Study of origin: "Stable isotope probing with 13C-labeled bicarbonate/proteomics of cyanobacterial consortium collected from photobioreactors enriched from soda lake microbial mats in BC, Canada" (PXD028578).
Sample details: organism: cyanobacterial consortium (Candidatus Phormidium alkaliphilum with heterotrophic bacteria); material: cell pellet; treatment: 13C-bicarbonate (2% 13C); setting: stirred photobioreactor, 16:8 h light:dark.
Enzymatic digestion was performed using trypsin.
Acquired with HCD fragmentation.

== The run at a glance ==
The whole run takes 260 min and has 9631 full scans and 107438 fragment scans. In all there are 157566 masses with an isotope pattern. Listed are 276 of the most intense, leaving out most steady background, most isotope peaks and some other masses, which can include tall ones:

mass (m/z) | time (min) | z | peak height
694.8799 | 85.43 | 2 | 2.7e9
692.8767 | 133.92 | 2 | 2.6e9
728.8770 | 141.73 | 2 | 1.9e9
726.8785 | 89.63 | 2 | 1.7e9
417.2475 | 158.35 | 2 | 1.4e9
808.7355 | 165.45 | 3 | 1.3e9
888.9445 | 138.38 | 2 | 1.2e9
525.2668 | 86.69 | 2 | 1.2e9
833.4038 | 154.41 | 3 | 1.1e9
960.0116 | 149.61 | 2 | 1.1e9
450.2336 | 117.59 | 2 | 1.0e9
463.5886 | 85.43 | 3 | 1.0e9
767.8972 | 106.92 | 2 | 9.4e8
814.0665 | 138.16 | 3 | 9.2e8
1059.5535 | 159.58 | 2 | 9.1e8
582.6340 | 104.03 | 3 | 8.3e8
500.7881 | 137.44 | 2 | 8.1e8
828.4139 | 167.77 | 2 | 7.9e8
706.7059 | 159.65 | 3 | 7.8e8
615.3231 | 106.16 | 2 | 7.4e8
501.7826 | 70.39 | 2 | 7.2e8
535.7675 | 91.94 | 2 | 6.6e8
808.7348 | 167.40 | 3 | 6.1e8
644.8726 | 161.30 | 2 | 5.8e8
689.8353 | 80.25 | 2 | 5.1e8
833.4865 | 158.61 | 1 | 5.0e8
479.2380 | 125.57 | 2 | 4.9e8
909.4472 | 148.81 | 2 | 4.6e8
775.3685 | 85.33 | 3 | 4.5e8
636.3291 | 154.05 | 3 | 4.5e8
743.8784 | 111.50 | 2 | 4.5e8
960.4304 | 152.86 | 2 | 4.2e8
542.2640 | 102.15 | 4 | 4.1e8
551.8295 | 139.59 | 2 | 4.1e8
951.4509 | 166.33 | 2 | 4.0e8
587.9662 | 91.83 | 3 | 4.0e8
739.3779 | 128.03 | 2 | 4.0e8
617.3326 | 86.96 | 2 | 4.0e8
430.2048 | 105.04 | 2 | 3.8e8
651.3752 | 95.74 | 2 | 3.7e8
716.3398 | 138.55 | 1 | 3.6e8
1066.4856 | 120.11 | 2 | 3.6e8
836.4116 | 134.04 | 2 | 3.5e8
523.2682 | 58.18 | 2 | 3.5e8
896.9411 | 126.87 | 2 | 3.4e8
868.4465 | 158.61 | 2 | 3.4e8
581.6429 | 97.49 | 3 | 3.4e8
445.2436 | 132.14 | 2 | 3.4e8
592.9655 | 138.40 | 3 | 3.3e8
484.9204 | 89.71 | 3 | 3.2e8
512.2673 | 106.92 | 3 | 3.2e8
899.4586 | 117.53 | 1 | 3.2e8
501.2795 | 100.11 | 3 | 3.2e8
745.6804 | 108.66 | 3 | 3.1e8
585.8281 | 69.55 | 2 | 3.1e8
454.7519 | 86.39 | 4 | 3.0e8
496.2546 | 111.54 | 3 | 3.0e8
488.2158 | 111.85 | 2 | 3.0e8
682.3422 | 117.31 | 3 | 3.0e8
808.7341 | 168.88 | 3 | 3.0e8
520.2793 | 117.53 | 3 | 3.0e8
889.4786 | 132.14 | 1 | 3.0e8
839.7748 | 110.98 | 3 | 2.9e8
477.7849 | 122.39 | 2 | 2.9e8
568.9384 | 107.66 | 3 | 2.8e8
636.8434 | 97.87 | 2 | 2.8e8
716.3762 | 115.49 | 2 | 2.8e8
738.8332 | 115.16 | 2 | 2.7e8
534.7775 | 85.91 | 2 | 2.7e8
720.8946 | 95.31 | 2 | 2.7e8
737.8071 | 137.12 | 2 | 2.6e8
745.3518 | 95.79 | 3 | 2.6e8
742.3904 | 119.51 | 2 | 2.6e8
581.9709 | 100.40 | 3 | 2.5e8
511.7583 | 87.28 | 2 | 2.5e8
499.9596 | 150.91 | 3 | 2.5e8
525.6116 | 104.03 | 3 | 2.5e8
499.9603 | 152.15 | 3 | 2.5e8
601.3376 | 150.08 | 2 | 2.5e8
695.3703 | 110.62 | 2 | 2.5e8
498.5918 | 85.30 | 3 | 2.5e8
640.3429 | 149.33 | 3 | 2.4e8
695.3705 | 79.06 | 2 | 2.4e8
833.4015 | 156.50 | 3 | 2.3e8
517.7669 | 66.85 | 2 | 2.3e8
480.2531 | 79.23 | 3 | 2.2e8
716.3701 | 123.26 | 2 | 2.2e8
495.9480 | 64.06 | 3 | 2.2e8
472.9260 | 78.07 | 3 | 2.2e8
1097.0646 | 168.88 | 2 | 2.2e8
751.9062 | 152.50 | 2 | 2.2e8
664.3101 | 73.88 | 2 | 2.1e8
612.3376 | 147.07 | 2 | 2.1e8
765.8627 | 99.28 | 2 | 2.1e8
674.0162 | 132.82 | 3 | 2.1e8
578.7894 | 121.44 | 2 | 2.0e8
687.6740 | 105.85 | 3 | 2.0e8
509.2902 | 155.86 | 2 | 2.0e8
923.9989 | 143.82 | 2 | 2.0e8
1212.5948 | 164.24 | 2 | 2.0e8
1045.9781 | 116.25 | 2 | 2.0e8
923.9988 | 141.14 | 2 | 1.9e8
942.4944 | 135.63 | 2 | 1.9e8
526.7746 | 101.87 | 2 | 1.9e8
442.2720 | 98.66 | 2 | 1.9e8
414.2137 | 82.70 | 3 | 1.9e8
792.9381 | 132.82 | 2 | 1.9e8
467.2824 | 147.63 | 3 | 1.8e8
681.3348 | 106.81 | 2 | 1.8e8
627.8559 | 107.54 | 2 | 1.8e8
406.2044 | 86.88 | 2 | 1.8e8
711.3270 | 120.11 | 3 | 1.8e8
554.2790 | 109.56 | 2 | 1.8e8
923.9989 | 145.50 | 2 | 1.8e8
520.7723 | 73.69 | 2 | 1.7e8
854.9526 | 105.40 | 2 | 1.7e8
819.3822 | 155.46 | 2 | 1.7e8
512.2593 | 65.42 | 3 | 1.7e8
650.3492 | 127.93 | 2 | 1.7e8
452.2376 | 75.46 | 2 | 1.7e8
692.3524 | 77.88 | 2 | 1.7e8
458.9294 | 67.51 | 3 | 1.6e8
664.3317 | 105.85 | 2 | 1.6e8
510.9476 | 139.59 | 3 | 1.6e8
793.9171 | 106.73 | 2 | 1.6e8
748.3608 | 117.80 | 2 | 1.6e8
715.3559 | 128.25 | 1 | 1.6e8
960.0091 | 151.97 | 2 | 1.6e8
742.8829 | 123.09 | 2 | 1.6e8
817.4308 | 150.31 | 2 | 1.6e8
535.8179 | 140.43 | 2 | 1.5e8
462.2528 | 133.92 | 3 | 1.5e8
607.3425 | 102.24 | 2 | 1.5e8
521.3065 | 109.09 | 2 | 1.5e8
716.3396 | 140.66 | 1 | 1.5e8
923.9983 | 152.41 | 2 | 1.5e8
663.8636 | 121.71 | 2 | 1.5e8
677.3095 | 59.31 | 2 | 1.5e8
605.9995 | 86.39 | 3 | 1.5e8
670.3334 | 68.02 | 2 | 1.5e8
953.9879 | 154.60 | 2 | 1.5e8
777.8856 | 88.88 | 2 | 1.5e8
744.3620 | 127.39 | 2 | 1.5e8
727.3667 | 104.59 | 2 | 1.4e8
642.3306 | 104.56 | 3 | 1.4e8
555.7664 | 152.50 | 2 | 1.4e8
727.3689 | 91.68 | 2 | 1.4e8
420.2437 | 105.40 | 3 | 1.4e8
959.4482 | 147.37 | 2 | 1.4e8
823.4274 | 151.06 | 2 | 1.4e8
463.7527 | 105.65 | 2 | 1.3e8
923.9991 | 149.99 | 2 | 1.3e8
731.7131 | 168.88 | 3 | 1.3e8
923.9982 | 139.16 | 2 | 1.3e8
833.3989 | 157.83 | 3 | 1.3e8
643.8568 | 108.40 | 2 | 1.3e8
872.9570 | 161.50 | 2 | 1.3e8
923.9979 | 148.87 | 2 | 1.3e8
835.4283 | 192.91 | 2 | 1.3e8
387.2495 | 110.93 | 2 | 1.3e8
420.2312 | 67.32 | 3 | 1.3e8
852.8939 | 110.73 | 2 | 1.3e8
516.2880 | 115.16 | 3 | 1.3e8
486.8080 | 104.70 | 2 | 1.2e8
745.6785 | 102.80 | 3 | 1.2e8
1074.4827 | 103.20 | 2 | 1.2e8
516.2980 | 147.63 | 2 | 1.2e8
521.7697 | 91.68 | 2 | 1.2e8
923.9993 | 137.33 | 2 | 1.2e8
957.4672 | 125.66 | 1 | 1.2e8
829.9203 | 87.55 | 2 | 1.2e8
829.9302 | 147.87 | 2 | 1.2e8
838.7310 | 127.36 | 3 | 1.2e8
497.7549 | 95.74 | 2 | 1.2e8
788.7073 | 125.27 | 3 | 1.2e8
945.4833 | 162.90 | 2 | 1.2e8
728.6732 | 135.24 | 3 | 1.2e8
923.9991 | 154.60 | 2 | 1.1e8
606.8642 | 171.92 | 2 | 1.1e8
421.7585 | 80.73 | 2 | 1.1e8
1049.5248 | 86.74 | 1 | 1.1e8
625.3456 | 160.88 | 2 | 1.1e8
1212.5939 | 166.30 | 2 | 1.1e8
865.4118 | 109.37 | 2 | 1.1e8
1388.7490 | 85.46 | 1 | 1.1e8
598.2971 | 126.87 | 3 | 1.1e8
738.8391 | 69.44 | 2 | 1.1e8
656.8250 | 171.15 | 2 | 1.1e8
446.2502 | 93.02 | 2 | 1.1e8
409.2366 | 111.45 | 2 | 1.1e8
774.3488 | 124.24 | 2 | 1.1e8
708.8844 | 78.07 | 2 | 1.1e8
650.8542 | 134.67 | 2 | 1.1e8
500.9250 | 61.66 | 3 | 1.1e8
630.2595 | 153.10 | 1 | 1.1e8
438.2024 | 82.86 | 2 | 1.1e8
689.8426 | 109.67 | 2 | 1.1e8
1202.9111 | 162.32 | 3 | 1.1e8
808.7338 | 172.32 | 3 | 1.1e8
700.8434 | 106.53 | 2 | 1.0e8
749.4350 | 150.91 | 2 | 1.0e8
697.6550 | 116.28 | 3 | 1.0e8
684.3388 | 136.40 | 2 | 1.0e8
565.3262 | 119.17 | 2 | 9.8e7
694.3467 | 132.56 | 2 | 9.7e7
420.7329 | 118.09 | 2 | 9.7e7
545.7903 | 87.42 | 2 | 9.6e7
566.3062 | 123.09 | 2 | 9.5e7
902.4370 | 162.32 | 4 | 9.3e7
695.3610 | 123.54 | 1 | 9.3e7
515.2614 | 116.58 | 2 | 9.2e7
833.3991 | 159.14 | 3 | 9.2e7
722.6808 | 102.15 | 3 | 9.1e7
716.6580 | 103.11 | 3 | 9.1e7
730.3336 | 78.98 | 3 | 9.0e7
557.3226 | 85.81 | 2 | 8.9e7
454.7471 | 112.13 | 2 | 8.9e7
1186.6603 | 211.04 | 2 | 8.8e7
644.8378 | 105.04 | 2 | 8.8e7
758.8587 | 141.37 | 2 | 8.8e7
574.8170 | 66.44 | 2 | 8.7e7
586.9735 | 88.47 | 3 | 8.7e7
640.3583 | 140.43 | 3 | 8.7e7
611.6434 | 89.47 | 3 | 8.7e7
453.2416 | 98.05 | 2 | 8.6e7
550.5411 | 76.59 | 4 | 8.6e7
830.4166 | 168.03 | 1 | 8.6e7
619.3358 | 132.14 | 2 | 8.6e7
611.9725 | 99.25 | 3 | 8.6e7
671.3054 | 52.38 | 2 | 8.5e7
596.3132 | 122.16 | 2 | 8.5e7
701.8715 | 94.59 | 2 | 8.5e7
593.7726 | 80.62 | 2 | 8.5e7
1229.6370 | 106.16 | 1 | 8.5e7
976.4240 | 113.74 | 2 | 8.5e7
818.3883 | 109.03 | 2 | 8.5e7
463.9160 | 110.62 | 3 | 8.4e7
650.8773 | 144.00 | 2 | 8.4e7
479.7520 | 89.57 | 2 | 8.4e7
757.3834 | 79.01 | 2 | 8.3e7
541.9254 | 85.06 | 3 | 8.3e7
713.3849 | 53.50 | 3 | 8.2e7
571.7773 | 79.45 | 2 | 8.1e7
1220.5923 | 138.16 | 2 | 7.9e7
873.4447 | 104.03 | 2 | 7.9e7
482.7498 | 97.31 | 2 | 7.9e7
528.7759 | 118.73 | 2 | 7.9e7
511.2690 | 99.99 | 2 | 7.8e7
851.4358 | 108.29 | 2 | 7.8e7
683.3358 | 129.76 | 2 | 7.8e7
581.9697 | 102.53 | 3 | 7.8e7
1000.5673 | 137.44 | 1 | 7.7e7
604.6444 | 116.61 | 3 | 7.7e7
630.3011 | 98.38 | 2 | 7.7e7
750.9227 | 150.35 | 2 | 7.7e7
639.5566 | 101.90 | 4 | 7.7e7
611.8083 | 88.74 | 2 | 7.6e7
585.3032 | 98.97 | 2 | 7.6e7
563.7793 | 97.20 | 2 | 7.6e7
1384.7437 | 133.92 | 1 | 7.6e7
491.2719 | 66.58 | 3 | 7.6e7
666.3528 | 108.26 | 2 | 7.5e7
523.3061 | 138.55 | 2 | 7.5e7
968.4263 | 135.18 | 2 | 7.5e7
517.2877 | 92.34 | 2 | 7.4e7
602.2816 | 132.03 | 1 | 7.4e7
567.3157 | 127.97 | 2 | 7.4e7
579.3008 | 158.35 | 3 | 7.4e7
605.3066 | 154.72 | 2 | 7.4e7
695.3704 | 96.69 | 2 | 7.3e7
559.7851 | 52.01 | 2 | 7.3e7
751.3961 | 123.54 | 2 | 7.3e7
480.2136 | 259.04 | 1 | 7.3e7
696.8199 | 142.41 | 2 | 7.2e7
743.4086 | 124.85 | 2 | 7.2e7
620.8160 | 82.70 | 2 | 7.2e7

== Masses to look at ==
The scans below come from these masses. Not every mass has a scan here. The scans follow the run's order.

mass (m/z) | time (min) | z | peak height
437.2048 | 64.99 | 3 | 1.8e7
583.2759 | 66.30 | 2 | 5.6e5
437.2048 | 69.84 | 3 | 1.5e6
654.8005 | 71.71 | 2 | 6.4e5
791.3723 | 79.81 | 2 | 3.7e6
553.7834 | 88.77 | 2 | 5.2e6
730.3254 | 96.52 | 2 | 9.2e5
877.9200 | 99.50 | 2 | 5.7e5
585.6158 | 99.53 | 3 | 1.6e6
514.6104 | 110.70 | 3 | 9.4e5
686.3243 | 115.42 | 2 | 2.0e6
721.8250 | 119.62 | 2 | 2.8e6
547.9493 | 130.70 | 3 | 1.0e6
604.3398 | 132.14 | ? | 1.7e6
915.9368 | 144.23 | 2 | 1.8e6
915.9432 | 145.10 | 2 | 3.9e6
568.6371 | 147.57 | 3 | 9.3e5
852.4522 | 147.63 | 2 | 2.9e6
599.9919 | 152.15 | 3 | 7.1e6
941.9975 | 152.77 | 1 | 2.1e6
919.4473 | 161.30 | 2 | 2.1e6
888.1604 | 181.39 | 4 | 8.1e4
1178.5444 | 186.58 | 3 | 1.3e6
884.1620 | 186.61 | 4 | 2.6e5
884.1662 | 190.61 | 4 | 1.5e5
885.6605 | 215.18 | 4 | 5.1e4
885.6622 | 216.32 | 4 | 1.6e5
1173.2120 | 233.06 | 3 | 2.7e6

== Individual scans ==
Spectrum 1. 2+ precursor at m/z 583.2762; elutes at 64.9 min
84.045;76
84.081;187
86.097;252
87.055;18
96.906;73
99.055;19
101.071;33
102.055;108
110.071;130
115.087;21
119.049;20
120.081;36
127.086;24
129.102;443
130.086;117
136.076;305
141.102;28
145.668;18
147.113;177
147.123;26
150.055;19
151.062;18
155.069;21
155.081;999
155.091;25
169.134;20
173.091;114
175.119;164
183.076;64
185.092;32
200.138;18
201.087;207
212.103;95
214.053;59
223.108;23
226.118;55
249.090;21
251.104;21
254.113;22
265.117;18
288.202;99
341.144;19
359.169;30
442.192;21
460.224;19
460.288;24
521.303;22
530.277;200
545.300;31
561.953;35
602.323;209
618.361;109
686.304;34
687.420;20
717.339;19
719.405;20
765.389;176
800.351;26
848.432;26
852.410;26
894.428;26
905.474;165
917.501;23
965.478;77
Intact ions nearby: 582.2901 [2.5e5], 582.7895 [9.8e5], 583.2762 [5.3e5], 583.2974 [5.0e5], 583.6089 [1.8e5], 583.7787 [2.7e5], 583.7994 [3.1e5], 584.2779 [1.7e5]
ID: EAAEYGQELR
Chance of being right: 0.99
Also possible: -
Fragment annotation: [(175.119, "y1"), (288.202, "y2"), (545.300, "y4"), (602.323, "y5"), (765.389, "y6"), (894.428, "y7"), (201.087, "b2"), (183.076, "b2-H2O"), (254.113, "b3-H2O"), (102.055, "a1"), (173.091, "a2"), (84.045, "Imm-E-H2O"), (86.097, "Imm-L/I"), (101.071, "Imm-Q"), (136.076, "Imm-Y")]

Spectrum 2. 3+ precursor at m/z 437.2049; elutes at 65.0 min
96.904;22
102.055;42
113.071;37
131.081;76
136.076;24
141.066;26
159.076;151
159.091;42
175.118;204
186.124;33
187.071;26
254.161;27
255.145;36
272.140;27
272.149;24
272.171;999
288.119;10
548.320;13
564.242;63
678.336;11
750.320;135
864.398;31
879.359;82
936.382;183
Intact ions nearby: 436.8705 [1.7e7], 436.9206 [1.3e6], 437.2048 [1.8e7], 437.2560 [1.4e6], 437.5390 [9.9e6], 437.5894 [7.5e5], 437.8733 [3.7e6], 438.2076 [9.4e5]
ID: TGEWYERDPR selected as M+1
Chance of being right: 0.99
Also possible: -
Fragment annotation: [(175.118, "y1"), (272.171, "y2"), (159.076, "b2"), (288.119, "b3"), (254.161, "y2-H2O"), (255.145, "y2-NH3"), (141.066, "b2-H2O"), (131.081, "a2"), (187.071, "int GE"), (564.242, "int YERD"), (102.055, "Imm-E"), (136.076, "Imm-Y"), (159.091, "Imm-W")]

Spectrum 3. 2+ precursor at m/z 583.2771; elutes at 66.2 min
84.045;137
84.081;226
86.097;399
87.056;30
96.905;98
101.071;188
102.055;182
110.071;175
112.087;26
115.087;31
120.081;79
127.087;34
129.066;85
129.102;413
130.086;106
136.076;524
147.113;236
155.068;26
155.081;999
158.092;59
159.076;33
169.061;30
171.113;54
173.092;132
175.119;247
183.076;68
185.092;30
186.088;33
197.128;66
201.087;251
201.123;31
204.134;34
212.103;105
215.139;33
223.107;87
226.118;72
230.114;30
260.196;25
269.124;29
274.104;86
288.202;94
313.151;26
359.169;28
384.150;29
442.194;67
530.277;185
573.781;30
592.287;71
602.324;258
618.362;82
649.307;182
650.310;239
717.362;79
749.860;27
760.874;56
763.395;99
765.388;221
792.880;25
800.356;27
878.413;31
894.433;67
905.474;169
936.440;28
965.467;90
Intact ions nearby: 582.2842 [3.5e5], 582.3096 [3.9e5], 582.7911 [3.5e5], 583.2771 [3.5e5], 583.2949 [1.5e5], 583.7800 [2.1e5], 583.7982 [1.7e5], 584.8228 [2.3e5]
Same precursor as scan 1. Recurring here: that scan's b2, y1, y2, y5, y6 and y7.
ID: EAAEYGQELR
Chance of being right: 0.99
Also possible: -
Fragment annotation: [(175.119, "y1"), (288.202, "y2"), (602.324, "y5"), (765.388, "y6"), (894.433, "y7"), (965.467, "y8"), (201.087, "b2"), (158.092, "y1-NH3"), (183.076, "b2-H2O"), (102.055, "a1"), (173.092, "a2"), (84.045, "Imm-E-H2O"), (86.097, "Imm-L/I"), (101.071, "Imm-Q"), (112.087, "Imm-R-NH3"), (136.076, "Imm-Y")]

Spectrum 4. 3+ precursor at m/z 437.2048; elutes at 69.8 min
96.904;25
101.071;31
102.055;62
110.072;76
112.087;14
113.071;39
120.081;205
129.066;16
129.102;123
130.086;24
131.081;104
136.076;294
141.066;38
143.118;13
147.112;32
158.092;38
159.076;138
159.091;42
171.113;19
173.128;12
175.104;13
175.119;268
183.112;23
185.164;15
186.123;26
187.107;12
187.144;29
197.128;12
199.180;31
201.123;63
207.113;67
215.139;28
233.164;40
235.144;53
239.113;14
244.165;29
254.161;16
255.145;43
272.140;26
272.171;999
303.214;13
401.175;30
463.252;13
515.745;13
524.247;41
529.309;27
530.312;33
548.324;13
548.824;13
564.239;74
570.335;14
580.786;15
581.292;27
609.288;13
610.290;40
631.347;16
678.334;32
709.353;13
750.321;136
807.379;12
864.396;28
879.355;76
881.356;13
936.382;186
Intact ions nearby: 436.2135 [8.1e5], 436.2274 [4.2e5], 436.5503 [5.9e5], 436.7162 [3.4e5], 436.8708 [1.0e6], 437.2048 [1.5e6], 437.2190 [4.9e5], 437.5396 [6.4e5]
ID: TGEWYERDPR selected as M+1
Chance of being right: 0.40
Also possible: -
Fragment annotation: [(175.119, "y1"), (272.171, "y2"), (159.076, "b2"), (158.092, "y1-NH3"), (254.161, "y2-H2O"), (255.145, "y2-NH3"), (141.066, "b2-H2O"), (131.081, "a2"), (401.175, "int ERD"), (564.239, "int YERD"), (102.055, "Imm-E"), (112.087, "Imm-R-NH3"), (136.076, "Imm-Y"), (159.091, "Imm-W")]

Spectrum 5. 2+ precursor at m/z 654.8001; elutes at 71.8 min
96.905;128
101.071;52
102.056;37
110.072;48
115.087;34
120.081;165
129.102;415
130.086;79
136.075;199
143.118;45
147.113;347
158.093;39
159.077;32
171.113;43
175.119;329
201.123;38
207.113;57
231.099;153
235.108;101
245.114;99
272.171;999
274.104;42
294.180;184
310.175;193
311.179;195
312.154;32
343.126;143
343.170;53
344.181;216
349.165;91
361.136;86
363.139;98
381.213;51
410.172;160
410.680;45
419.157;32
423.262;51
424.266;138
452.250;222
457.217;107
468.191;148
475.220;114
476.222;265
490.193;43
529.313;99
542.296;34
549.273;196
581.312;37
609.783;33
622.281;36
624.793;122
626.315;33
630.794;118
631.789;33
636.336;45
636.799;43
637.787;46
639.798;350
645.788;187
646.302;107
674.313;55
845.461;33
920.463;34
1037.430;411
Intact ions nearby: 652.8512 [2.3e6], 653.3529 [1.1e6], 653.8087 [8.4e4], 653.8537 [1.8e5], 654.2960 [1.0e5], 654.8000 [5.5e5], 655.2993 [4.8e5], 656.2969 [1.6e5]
ID: no peptide assigned

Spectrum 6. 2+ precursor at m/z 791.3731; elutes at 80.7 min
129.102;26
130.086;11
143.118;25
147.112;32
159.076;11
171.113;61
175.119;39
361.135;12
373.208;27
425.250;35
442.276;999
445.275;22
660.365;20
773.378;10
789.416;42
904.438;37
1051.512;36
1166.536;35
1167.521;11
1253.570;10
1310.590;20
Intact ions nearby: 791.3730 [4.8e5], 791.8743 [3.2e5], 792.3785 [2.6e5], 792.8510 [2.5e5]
ID: VATGSDFDENTGQIK
Chance of being right: 0.99
Also possible: -
Fragment annotation: [(147.112, "y1"), (445.275, "y4"), (660.365, "y6"), (789.416, "y7"), (904.438, "y8"), (1051.512, "y9"), (1166.536, "y10"), (1253.570, "y11"), (1310.590, "y12"), (171.113, "b2"), (129.102, "y1-H2O"), (130.086, "y1-NH3"), (143.118, "a2"), (361.135, "int TGSD")]

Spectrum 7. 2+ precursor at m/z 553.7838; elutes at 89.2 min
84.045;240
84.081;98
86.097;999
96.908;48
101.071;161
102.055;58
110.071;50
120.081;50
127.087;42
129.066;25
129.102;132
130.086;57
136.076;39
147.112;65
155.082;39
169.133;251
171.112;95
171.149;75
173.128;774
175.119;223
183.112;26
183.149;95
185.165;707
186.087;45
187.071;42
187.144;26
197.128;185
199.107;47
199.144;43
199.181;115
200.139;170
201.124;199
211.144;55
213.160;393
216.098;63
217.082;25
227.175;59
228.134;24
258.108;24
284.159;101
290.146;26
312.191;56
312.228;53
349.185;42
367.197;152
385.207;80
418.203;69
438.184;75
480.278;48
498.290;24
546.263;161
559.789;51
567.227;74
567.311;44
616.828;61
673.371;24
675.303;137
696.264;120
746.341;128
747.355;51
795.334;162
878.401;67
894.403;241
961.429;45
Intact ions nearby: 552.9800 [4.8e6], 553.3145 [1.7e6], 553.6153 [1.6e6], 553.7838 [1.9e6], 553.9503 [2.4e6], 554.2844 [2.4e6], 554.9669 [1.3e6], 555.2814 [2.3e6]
ID: VIVVEEC[Carbamidomethyl]MK
Chance of being right: 0.99
Also possible: -
Fragment annotation: [(147.112, "y1"), (438.184, "y3"), (567.227, "y4"), (696.264, "y5"), (795.334, "y6"), (894.403, "y7"), (213.160, "b2"), (312.228, "b3"), (129.102, "y1-H2O"), (130.086, "y1-NH3"), (185.165, "a2"), (84.045, "Imm-E-H2O"), (84.081, "Imm-K-NH3"), (86.097, "Imm-L/I"), (102.055, "Imm-E")]
Probably co-isolated: TVPVSTISQAEQQDR, charge 3, m/z 553.62; its peaks: y1 175.119, b2 201.124, y2 290.146, y3 418.203, y4 546.263, y5 675.303, y6 746.341, y8 961.429

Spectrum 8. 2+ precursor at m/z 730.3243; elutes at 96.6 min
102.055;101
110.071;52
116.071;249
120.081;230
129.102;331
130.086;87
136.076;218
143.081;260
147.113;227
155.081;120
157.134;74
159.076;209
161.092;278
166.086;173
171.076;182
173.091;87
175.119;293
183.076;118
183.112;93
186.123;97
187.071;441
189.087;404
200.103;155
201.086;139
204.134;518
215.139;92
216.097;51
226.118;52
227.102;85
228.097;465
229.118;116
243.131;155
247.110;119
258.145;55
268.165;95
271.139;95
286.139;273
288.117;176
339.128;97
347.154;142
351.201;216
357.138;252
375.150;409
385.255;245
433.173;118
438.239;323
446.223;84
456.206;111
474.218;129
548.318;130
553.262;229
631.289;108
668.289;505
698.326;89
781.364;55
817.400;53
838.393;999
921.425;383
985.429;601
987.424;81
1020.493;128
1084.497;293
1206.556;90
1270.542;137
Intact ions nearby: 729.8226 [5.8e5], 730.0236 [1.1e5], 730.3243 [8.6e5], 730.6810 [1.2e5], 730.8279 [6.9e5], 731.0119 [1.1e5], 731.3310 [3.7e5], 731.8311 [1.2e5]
ID: STGEVM[Oxidation]GIDSDFGK selected as M+1
Chance of being right: 0.99
Also possible: -
Fragment annotation: [(147.113, "y1"), (204.134, "y2"), (351.201, "y3"), (553.262, "y5"), (668.289, "y6"), (781.364, "y7"), (838.393, "y8"), (985.429, "y9"), (1084.497, "y10"), (189.087, "b2"), (375.150, "b4"), (474.218, "b5"), (129.102, "y1-H2O"), (130.086, "y1-NH3"), (186.123, "y2-H2O"), (921.425, "y9-CH4SO"), (1020.493, "y10-CH4SO"), (1206.556, "y12-CH4SO"), (171.076, "b2-H2O"), (228.097, "b3-H2O"), (357.138, "b4-H2O"), (456.206, "b5-H2O"), (161.092, "a2"), (347.154, "a4"), (446.223, "a5"), (159.076, "int TG"), (187.071, "int GE"), (229.118, "int EV"), (247.110, "int VM[Oxidation]"), (286.139, "int GEV"), (288.117, "int TGE"), (433.173, "int GEVM[Oxidation]"), (102.055, "Imm-E"), (120.081, "Imm-F")]

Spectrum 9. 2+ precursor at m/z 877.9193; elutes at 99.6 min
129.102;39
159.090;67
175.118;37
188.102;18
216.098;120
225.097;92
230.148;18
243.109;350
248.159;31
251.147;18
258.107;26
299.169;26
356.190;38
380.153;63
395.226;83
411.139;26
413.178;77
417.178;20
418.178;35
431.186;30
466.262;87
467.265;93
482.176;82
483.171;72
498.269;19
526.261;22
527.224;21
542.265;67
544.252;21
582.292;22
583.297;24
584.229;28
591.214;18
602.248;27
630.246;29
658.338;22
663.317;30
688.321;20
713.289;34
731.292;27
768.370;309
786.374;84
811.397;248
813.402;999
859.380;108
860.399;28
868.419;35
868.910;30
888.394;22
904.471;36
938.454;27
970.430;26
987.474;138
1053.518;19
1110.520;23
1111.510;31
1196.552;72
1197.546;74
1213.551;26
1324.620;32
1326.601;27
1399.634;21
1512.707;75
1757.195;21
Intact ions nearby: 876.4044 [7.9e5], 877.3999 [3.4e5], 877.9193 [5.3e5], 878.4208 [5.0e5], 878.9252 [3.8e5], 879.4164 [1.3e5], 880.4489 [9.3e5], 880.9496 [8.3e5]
ID: NTNTKEEAVPEWLHS
Chance of being right: 0.99
Also possible: -
Fragment annotation: [(243.109, "y2"), (356.190, "y3"), (542.265, "y4"), (768.370, "y6"), (938.454, "y8"), (1196.552, "y10"), (1324.620, "y11"), (216.098, "b2"), (431.186, "b4"), (688.321, "b6"), (888.394, "b8"), (987.474, "b9"), (1213.551, "b11"), (1399.634, "b12"), (1512.707, "b13"), (225.097, "y2-H2O"), (413.178, "b4-H2O"), (970.430, "b9-NH3"), (188.102, "a2"), (860.399, "a8"), (868.910, "precursor-H2O^2"), (526.261, "int PEWL"), (663.317, "int PEWLH"), (159.090, "Imm-W"), (1197.546, "y10 13C")]

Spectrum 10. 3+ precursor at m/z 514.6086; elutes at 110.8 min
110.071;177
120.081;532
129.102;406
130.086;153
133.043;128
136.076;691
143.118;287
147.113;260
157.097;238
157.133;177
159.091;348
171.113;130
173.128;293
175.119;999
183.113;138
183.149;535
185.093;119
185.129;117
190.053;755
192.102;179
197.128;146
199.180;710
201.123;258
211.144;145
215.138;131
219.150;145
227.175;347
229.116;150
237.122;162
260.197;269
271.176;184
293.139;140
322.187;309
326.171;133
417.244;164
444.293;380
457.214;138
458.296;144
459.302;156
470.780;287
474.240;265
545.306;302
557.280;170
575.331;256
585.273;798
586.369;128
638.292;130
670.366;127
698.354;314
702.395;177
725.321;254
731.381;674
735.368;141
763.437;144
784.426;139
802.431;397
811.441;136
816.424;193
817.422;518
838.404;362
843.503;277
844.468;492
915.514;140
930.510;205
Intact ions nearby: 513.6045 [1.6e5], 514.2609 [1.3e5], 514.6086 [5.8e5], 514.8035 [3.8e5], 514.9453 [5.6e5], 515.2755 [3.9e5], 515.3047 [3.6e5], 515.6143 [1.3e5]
ID: REGNQILWQLER
Chance of being right: 0.99
Also possible: -
Fragment annotation: [(175.119, "y1"), (417.244, "y3"), (545.306, "y4"), (731.381, "y5"), (844.468, "y6"), (457.214, "b4"), (585.273, "b5"), (293.139, "b5^2"), (698.354, "b6"), (811.441, "b7"), (557.280, "a5"), (670.366, "a6"), (159.091, "Imm-W")]

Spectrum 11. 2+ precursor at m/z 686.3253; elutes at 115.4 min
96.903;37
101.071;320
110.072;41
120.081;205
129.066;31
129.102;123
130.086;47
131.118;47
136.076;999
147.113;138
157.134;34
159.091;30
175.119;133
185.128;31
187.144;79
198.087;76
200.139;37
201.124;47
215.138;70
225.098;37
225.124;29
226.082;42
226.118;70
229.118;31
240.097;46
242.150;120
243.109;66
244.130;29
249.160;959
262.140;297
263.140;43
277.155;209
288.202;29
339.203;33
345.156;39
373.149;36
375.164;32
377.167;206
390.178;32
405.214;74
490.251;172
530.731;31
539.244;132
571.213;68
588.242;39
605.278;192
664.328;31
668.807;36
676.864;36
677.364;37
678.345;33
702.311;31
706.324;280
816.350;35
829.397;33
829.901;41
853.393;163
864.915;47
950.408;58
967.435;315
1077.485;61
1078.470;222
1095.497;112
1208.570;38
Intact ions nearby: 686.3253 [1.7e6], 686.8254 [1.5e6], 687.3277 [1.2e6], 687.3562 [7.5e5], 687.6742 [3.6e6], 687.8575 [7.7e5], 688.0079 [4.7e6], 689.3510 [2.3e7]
ID: YLQNFTDIDDK
Chance of being right: 0.99
Also possible: -
Fragment annotation: [(147.113, "y1"), (262.140, "y2"), (377.167, "y3"), (490.251, "y4"), (605.278, "y5"), (706.324, "y6"), (853.393, "y7"), (967.435, "y8"), (1095.497, "y9"), (1208.570, "y10"), (277.155, "b2"), (405.214, "b3"), (129.102, "y1-H2O"), (130.086, "y1-NH3"), (244.130, "y2-H2O"), (345.156, "y6-NH3^2"), (950.408, "y8-NH3"), (1077.485, "y9-H2O"), (1078.470, "y9-NH3"), (539.244, "y9-H2O^2"), (249.160, "a2"), (201.124, "int DI-CO"), (229.118, "int DI"), (242.150, "int LQ"), (243.109, "int QN"), (390.178, "int QNF"), (101.071, "Imm-Q"), (120.081, "Imm-F"), (136.076, "Imm-Y")]

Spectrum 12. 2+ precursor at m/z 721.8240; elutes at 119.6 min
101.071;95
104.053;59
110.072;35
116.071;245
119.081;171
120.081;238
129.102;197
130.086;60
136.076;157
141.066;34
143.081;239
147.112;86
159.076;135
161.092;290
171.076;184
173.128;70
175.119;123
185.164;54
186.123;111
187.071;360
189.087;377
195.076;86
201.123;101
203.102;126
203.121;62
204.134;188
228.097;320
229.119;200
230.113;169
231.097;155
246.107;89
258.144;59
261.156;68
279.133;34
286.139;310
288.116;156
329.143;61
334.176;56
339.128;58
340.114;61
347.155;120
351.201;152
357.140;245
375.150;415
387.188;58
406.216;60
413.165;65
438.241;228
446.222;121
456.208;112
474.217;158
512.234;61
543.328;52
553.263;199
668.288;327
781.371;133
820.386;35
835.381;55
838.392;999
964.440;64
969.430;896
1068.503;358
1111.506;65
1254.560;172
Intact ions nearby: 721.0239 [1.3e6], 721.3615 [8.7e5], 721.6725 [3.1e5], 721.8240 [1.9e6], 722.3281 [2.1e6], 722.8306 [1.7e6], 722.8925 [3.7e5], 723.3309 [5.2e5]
ID: STGEVMGIDSDFGK
Chance of being right: 0.99
Also possible: -
Fragment annotation: [(147.112, "y1"), (204.134, "y2"), (351.201, "y3"), (553.263, "y5"), (668.288, "y6"), (781.371, "y7"), (838.392, "y8"), (969.430, "y9"), (1068.503, "y10"), (1254.560, "y12"), (189.087, "b2"), (246.107, "b3"), (375.150, "b4"), (474.217, "b5"), (129.102, "y1-H2O"), (130.086, "y1-NH3"), (186.123, "y2-H2O"), (334.176, "y3-NH3"), (820.386, "y8-H2O"), (171.076, "b2-H2O"), (228.097, "b3-H2O"), (357.140, "b4-H2O"), (456.208, "b5-H2O"), (161.092, "a2"), (347.155, "a4"), (446.222, "a5"), (141.066, "int TG-H2O"), (159.076, "int TG"), (187.071, "int GE"), (201.123, "int EV-CO"), (229.119, "int EV"), (286.139, "int GEV"), (288.116, "int TGE"), (387.188, "int TGEV"), (104.053, "Imm-M"), (120.081, "Imm-F")]

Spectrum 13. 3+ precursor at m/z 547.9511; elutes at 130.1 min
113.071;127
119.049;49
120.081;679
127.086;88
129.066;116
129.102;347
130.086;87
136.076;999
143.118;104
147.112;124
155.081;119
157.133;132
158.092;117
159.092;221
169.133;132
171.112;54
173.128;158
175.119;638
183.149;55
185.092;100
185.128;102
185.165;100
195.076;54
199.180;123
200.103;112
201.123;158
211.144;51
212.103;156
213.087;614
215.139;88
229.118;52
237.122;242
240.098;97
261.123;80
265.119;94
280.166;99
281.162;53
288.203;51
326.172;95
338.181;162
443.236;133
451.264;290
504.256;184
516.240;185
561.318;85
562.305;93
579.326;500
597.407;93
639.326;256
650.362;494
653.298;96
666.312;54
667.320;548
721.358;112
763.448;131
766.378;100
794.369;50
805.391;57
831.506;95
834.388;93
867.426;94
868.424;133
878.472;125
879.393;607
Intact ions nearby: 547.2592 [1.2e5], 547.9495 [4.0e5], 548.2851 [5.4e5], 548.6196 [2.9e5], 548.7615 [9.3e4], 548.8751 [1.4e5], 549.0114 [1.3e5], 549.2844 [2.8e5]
ID: FREAYPDLAQLYR
Chance of being right: 0.99
Also possible: -
Fragment annotation: [(175.119, "y1"), (338.181, "y2"), (451.264, "y3"), (579.326, "y4"), (650.362, "y5"), (763.448, "y6"), (878.472, "y7"), (504.256, "b4"), (667.320, "b5"), (879.393, "b7"), (158.092, "y1-NH3"), (562.305, "y4-NH3"), (639.326, "a5"), (157.133, "int LA-CO"), (185.092, "int PD-CO"), (185.128, "int LA"), (200.103, "int AQ"), (201.123, "int DL-CO"), (213.087, "int PD"), (229.118, "int DL"), (261.123, "int YP"), (326.172, "int PDL"), (120.081, "Imm-F"), (136.076, "Imm-Y")]

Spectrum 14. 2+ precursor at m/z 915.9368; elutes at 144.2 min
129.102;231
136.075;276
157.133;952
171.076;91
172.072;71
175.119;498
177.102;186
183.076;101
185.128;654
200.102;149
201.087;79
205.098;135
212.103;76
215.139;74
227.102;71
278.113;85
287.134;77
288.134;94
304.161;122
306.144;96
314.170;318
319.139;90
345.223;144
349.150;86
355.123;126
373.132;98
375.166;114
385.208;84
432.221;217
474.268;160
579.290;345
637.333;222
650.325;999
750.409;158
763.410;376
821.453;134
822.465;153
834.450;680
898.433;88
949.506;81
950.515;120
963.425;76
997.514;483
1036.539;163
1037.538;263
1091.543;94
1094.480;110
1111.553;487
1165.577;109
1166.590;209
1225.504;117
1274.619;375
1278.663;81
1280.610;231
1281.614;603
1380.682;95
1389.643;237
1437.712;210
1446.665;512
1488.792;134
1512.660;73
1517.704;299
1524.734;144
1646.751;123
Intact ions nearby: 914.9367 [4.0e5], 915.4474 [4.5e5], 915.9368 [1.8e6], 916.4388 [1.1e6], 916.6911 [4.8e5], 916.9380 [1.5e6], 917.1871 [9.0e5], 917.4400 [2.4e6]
ID: AIEAGDYNYAIAFQER
Chance of being right: 0.99
Also possible: -
Fragment annotation: [(175.119, "y1"), (304.161, "y2"), (432.221, "y3"), (579.290, "y4"), (650.325, "y5"), (763.410, "y6"), (834.450, "y7"), (997.514, "y8"), (1111.553, "y9"), (1274.619, "y10"), (1389.643, "y11"), (1446.665, "y12"), (1517.704, "y13"), (1646.751, "y14"), (185.128, "b2"), (314.170, "b3"), (385.208, "b4"), (287.134, "y2-NH3"), (157.133, "a2"), (183.076, "int EA-H2O"), (201.087, "int EA"), (278.113, "int YN"), (349.150, "int NYA"), (373.132, "int EAGD"), (136.075, "Imm-Y")]
Probably co-isolated: GFTSGVDESQALYEAVR, charge 2, m/z 914.94; its peaks: b2 205.098, b3 306.144, y3 345.223, y4 474.268, y5 637.333, y6 750.409, y7 821.453, y8 949.506, y9 1036.539, y11 1280.610

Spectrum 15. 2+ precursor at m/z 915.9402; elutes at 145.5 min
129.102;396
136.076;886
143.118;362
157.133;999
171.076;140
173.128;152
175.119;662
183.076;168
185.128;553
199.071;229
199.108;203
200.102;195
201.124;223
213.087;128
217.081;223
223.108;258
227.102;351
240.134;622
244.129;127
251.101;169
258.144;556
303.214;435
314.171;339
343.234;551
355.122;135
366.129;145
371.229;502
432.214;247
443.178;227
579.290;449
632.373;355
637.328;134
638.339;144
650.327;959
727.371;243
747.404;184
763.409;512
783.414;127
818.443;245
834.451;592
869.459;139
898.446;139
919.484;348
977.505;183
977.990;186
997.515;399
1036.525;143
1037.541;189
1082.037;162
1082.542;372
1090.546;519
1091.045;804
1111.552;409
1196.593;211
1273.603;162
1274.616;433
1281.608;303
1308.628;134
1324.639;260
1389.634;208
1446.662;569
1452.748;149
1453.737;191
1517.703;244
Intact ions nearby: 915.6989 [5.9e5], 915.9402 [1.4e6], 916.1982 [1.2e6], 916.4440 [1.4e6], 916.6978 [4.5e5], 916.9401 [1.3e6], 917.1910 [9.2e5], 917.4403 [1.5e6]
Same precursor as scan 14. Shared peaks include that scan's y6, y7, y8, y9, y10, y11, y12 and y13.
ID: AIEAGDYNYAIAFQER
Chance of being right: 0.99
Also possible: -
Fragment annotation: [(175.119, "y1"), (579.290, "y4"), (650.327, "y5"), (763.409, "y6"), (834.451, "y7"), (997.515, "y8"), (1111.552, "y9"), (1274.616, "y10"), (1389.634, "y11"), (1446.662, "y12"), (1517.703, "y13"), (185.128, "b2"), (314.171, "b3"), (157.133, "a2"), (136.076, "Imm-Y")]

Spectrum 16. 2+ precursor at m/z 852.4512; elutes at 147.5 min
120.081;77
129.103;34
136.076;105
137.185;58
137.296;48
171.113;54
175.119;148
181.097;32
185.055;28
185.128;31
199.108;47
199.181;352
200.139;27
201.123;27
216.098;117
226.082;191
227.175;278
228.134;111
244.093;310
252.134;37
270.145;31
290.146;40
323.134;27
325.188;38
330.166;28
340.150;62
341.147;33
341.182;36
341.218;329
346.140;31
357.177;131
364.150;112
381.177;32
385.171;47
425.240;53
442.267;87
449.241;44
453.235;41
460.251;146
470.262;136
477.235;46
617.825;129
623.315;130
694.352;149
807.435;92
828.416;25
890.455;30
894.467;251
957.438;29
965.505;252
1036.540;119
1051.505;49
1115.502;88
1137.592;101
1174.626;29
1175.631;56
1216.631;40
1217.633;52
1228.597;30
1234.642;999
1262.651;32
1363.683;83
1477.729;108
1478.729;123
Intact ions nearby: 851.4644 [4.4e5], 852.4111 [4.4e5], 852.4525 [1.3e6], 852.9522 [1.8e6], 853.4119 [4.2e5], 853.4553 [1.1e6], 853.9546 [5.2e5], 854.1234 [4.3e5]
ID: ILNEPTAASLAYGLDR
Chance of being right: 0.99
Also possible: -
Fragment annotation: [(175.119, "y1"), (290.146, "y2"), (460.251, "y4"), (623.315, "y5"), (694.352, "y6"), (807.435, "y7"), (894.467, "y8"), (965.505, "y9"), (1036.540, "y10"), (1137.592, "y11"), (1234.642, "y12"), (617.825, "y12^2"), (1363.683, "y13"), (1477.729, "y14"), (227.175, "b2"), (341.218, "b3"), (470.262, "b4"), (1216.631, "y12-H2O"), (453.235, "b4-NH3"), (199.181, "a2"), (442.267, "a4"), (171.113, "int GL"), (181.097, "int PT-H2O"), (185.128, "int LA"), (199.108, "int PT"), (200.139, "int LN-CO"), (201.123, "int SL"), (216.098, "int NE-CO"), (226.082, "int NE-H2O"), (228.134, "int LN"), (244.093, "int NE"), (252.134, "int PTA-H2O"), (270.145, "int PTA"), (323.134, "int NEP-H2O"), (341.147, "int NEP"), (341.182, "int PTAA"), (357.177, "int LNE"), (136.076, "Imm-Y"), (1217.633, "y12-H2O 13C"), (1478.729, "y14 13C")]

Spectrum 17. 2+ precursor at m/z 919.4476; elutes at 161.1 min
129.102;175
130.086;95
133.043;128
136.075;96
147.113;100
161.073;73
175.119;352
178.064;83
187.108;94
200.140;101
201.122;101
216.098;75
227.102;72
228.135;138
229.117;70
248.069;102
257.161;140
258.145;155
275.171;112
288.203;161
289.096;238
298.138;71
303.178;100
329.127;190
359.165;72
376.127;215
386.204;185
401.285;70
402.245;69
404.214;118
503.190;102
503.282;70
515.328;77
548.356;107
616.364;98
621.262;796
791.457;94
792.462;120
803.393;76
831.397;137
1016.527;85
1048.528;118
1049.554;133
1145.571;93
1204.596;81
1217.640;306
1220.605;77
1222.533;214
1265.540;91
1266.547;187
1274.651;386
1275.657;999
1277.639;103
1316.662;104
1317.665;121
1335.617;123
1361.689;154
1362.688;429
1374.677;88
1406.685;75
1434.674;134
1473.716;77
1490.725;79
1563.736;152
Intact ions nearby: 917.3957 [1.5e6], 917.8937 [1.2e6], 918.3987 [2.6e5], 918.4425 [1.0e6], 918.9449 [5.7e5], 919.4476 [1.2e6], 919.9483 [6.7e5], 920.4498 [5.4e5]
ID: VSC[Carbamidomethyl]QSPEEQGWFLLR selected as M+2
Chance of being right: 0.75
Also possible: VSC[Carbamidomethyl]QSPEEQ[Deamidated]GWFLLR selected as M+1 (confidence 0.20)
Either deamidation, or the instrument picked a heavier isotope.
Fragment annotation (best match): [(175.119, "y1"), (288.203, "y2"), (401.285, "y3"), (548.356, "y4"), (791.457, "y6"), (1274.651, "y10"), (1361.689, "y11"), (187.108, "b2"), (329.127, "b3-H2O"), (133.043, "Imm-C(cam)"), (792.462, "y6 13C"), (1275.657, "y10 13C"), (1362.688, "y11 13C")]

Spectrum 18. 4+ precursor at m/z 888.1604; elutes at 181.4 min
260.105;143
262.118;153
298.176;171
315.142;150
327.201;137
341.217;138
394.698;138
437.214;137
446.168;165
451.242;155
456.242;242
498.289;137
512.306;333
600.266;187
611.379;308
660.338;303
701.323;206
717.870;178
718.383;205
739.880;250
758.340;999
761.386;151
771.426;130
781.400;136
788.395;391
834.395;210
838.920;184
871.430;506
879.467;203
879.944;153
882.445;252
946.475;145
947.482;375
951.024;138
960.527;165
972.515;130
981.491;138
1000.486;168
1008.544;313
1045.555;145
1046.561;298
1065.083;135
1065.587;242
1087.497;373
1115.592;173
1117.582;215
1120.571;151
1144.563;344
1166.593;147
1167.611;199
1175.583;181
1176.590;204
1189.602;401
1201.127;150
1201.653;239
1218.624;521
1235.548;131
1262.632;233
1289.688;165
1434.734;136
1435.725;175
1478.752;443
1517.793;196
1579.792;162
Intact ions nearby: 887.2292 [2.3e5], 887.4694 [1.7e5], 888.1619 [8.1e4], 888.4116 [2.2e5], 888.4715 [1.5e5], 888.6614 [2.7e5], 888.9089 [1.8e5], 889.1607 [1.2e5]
ID: M[Oxidation]KEAALQIAGDPSGITPGDC[Carbamidomethyl]SSLM[Oxidation]SEIGTYFDR
Chance of being right: 0.90
Also possible: -
Fragment annotation: [(437.214, "y3"), (600.266, "y4"), (701.323, "y5"), (758.340, "y6"), (871.430, "y7"), (1000.486, "y8"), (1087.497, "y9"), (660.338, "b6"), (788.395, "b7"), (394.698, "b7^2"), (451.242, "b8^2"), (972.515, "b9"), (1144.563, "b11"), (456.242, "int PSGIT")]

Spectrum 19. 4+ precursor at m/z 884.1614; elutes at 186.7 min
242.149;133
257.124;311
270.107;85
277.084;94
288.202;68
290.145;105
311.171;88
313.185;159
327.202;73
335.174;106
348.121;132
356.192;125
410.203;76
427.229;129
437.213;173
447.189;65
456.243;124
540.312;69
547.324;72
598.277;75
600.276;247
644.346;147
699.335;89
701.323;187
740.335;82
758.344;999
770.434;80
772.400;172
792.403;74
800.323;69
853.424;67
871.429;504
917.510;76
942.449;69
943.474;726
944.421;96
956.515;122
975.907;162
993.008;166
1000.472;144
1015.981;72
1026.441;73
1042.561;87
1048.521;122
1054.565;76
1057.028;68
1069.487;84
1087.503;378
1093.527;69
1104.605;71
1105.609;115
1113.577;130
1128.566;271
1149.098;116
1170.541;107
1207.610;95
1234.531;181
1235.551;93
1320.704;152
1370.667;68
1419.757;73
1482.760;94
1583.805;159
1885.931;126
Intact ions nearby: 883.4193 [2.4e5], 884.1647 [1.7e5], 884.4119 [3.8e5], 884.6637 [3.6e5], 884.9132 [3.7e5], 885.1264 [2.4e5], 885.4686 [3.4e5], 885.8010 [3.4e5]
Compared with scan 18, the neutral mass is about 16.00 Da lighter. Recurring here: scan 18's y3, y4, y5, y6, y7, y8 and y9. Moved by the same mass: scan 18's b6 to 644.346, b7 to 772.400, b9 to 956.515, b11 to 1128.566.
ID: MKEAALQIAGDPSGITPGDC[Carbamidomethyl]SSLM[Oxidation]SEIGTYFDR
Chance of being right: 0.90
Also possible: -
Fragment annotation: [(290.145, "y2"), (437.213, "y3"), (600.276, "y4"), (701.323, "y5"), (758.344, "y6"), (871.429, "y7"), (1000.472, "y8"), (1087.503, "y9"), (1234.531, "y10"), (975.907, "y17^2"), (1026.441, "y18^2"), (644.346, "b6"), (772.400, "b7"), (956.515, "b9"), (1128.566, "b11"), (1482.760, "b15"), (1583.805, "b16"), (792.403, "b16^2"), (740.335, "y6-H2O"), (853.424, "y7-H2O"), (1069.487, "y9-H2O"), (1170.541, "y10-CH4SO"), (1207.610, "b12-H2O"), (242.149, "int LQ"), (270.107, "int GDP"), (313.185, "int ALQ"), (456.243, "int PSGIT")]

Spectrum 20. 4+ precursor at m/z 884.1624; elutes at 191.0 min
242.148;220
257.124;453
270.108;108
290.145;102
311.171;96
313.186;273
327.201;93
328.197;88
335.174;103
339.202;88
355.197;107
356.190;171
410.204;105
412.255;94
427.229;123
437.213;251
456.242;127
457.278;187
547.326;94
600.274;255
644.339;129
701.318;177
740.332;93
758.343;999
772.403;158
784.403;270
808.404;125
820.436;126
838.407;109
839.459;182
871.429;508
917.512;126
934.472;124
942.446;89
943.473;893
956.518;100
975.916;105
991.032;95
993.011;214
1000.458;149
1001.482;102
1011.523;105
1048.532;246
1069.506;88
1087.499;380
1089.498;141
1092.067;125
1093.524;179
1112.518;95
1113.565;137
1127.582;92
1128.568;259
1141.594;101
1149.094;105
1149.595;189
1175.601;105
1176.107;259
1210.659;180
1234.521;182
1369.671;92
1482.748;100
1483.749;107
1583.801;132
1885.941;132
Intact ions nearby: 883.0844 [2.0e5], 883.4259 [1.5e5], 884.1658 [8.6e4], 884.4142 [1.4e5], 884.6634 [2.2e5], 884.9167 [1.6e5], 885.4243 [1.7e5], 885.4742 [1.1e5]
Same precursor as scan 19, but 4 min later. Recurring here: scan 19's y4, y5, y6, y7, y8, y9, y10 and y17^2.
ID: MKEAALQIAGDPSGITPGDC[Carbamidomethyl]SSLM[Oxidation]SEIGTYFDR
Chance of being right: 0.99
Also possible: -
Fragment annotation: [(290.145, "y2"), (437.213, "y3"), (600.274, "y4"), (701.318, "y5"), (758.343, "y6"), (871.429, "y7"), (1000.458, "y8"), (1087.499, "y9"), (1234.521, "y10"), (975.916, "y17^2"), (644.339, "b6"), (772.403, "b7"), (956.518, "b9"), (1128.568, "b11"), (1369.671, "b14"), (1482.748, "b15"), (1583.801, "b16"), (740.332, "y6-H2O"), (1069.506, "y9-H2O"), (257.124, "b5-H2O^2"), (242.148, "int LQ"), (270.108, "int GDP"), (313.186, "int ALQ"), (355.197, "int PSGI"), (456.242, "int PSGIT"), (1483.749, "b15 13C")]

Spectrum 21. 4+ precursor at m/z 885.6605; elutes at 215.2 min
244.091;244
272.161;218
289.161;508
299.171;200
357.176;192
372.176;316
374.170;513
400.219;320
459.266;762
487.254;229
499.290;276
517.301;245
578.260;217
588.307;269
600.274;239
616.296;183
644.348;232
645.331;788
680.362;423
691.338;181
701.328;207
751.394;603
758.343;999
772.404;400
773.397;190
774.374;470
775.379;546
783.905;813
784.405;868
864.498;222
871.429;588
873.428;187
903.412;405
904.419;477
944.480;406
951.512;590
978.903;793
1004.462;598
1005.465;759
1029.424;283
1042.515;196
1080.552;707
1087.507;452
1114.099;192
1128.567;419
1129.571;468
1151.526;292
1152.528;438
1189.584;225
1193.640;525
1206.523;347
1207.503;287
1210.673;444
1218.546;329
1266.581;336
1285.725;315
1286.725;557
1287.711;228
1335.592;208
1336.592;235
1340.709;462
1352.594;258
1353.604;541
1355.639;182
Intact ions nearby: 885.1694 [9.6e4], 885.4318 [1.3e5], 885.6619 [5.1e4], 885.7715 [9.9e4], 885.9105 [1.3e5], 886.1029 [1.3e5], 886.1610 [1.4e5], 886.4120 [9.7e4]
ID: MKEAALQIAGDPSGITPGDC[Carbamidomethyl]SSLMSEIGTYFDR with a sodium ion in place of a proton (+21.982 Da) (unlocalised)
Chance of being right: 0.40
Also possible: -
Fragment annotation: [(600.274, "y4"), (701.328, "y5"), (758.343, "y6"), (871.429, "y7"), (1087.507, "y9"), (1218.546, "y10"), (978.903, "y17^2"), (1029.424, "y18^2"), (1206.523, "y22^2"), (644.348, "b6"), (772.404, "b7"), (1128.567, "b11"), (783.905, "b16-NH3^2"), (1152.528, "b23-H2O^2"), (244.091, "int AGD"), (272.161, "int GIT"), (357.176, "int IAGD"), (400.219, "int KEAA"), (784.405, "b16-NH3^2 13C"), (1129.571, "b11 13C")]

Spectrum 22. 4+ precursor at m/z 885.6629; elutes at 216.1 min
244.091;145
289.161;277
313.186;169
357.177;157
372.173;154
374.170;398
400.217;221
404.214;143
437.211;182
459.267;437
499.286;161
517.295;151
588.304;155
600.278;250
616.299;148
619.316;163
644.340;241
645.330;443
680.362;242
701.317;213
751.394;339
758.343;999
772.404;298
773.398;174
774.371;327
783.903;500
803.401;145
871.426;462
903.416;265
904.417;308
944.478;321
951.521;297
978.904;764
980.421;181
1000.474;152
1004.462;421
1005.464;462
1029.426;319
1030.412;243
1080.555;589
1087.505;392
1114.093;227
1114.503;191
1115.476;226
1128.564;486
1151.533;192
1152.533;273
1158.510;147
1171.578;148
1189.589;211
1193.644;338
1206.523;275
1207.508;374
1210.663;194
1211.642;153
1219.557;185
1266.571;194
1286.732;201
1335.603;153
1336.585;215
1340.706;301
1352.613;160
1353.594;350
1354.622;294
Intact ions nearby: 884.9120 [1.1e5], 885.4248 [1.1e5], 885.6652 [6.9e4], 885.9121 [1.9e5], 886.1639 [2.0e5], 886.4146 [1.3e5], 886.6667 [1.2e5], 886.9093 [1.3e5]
ID: MKEAALQIAGDPSGITPGDC[Carbamidomethyl]SSLMSEIGTYFDR + a sodium ion in place of a proton (+21.982 Da) (site open)
Chance of being right: 0.40
Also possible: -
Fragment annotation: [(437.211, "y3"), (600.278, "y4"), (701.317, "y5"), (758.343, "y6"), (871.426, "y7"), (1000.474, "y8"), (1087.505, "y9"), (978.904, "y17^2"), (1029.426, "y18^2"), (1206.523, "y22^2"), (644.340, "b6"), (772.404, "b7"), (1128.564, "b11"), (783.903, "b16-NH3^2"), (1152.533, "b23-H2O^2"), (244.091, "int AGD"), (313.186, "int ALQ"), (357.177, "int IAGD"), (400.217, "int KEAA")]

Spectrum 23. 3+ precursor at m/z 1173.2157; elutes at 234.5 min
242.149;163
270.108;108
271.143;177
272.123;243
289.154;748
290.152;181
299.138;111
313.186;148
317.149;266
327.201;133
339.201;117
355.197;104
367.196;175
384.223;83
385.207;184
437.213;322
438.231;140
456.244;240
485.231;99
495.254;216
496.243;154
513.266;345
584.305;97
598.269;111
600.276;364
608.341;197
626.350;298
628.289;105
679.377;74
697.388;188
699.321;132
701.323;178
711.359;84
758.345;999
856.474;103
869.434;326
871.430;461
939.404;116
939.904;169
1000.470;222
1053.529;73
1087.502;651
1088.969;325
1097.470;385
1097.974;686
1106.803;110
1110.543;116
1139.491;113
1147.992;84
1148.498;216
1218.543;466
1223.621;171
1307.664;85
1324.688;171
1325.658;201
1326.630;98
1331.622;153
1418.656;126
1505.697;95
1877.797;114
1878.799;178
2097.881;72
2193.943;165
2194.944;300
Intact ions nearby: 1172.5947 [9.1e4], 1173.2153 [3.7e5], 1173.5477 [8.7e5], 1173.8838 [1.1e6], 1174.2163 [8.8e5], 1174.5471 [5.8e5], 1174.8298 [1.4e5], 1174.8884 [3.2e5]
Compared with scan 19, the neutral mass is about 15.99 Da lighter. The peaks in common include that scan's y3, y4, y5, y6, y7, y8 and y9. Shifted by that mass: that scan's y10 to 1218.543.
ID: MKEAALQIAGDPSGITPGDC[Carbamidomethyl]SSLMSEIGTYFDR
Chance of being right: 0.85
Also possible: -
Fragment annotation: [(437.213, "y3"), (600.276, "y4"), (701.323, "y5"), (758.345, "y6"), (871.430, "y7"), (1000.470, "y8"), (1087.502, "y9"), (1218.543, "y10"), (1331.622, "y11"), (1418.656, "y12"), (1505.697, "y13"), (242.149, "int IAG"), (270.108, "int GDP"), (272.123, "int EAA"), (313.186, "int ALQ"), (355.197, "int PSGI"), (384.223, "int AALQ"), (385.207, "int EAAL"), (456.244, "int PSGIT")]

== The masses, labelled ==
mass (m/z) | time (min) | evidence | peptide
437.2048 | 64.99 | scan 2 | TGEWYERDPR selected as M+1
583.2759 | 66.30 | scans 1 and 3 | EAAEYGQELR
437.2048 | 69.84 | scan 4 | TGEWYERDPR selected as M+1 (only a guess)
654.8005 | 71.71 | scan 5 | unknown
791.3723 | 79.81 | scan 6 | VATGSDFDENTGQIK
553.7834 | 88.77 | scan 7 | VIVVEEC[Carbamidomethyl]MK
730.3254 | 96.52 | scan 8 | STGEVM[Oxidation]GIDSDFGK selected as M+1
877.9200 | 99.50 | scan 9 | NTNTKEEAVPEWLHS
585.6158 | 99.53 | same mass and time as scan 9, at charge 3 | NTNTKEEAVPEWLHS
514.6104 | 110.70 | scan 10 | REGNQILWQLER
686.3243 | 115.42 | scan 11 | YLQNFTDIDDK
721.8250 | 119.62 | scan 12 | STGEVMGIDSDFGK
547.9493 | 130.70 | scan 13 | FREAYPDLAQLYR
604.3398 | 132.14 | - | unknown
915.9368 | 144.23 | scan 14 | AIEAGDYNYAIAFQER
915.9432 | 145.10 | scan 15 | AIEAGDYNYAIAFQER
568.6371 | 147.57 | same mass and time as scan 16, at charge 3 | ILNEPTAASLAYGLDR
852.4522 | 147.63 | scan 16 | ILNEPTAASLAYGLDR
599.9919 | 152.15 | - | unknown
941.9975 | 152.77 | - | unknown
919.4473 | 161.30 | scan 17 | VSC[Carbamidomethyl]QSPEEQGWFLLR selected as M+2 (uncertain)
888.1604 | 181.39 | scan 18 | M[Oxidation]KEAALQIAGDPSGITPGDC[Carbamidomethyl]SSLM[Oxidation]SEIGTYFDR
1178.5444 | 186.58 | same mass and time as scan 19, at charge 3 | MKEAALQIAGDPSGITPGDC[Carbamidomethyl]SSLM[Oxidation]SEIGTYFDR
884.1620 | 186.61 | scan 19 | MKEAALQIAGDPSGITPGDC[Carbamidomethyl]SSLM[Oxidation]SEIGTYFDR
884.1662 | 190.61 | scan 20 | MKEAALQIAGDPSGITPGDC[Carbamidomethyl]SSLM[Oxidation]SEIGTYFDR
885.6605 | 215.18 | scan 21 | MKEAALQIAGDPSGITPGDC[Carbamidomethyl]SSLMSEIGTYFDR with a sodium ion in place of a proton (+21.982 Da); the site is not settled (only a guess)
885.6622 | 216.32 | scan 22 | MKEAALQIAGDPSGITPGDC[Carbamidomethyl]SSLMSEIGTYFDR plus a sodium ion in place of a proton (+21.982 Da), site not determined (only a guess)
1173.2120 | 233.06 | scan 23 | MKEAALQIAGDPSGITPGDC[Carbamidomethyl]SSLMSEIGTYFDR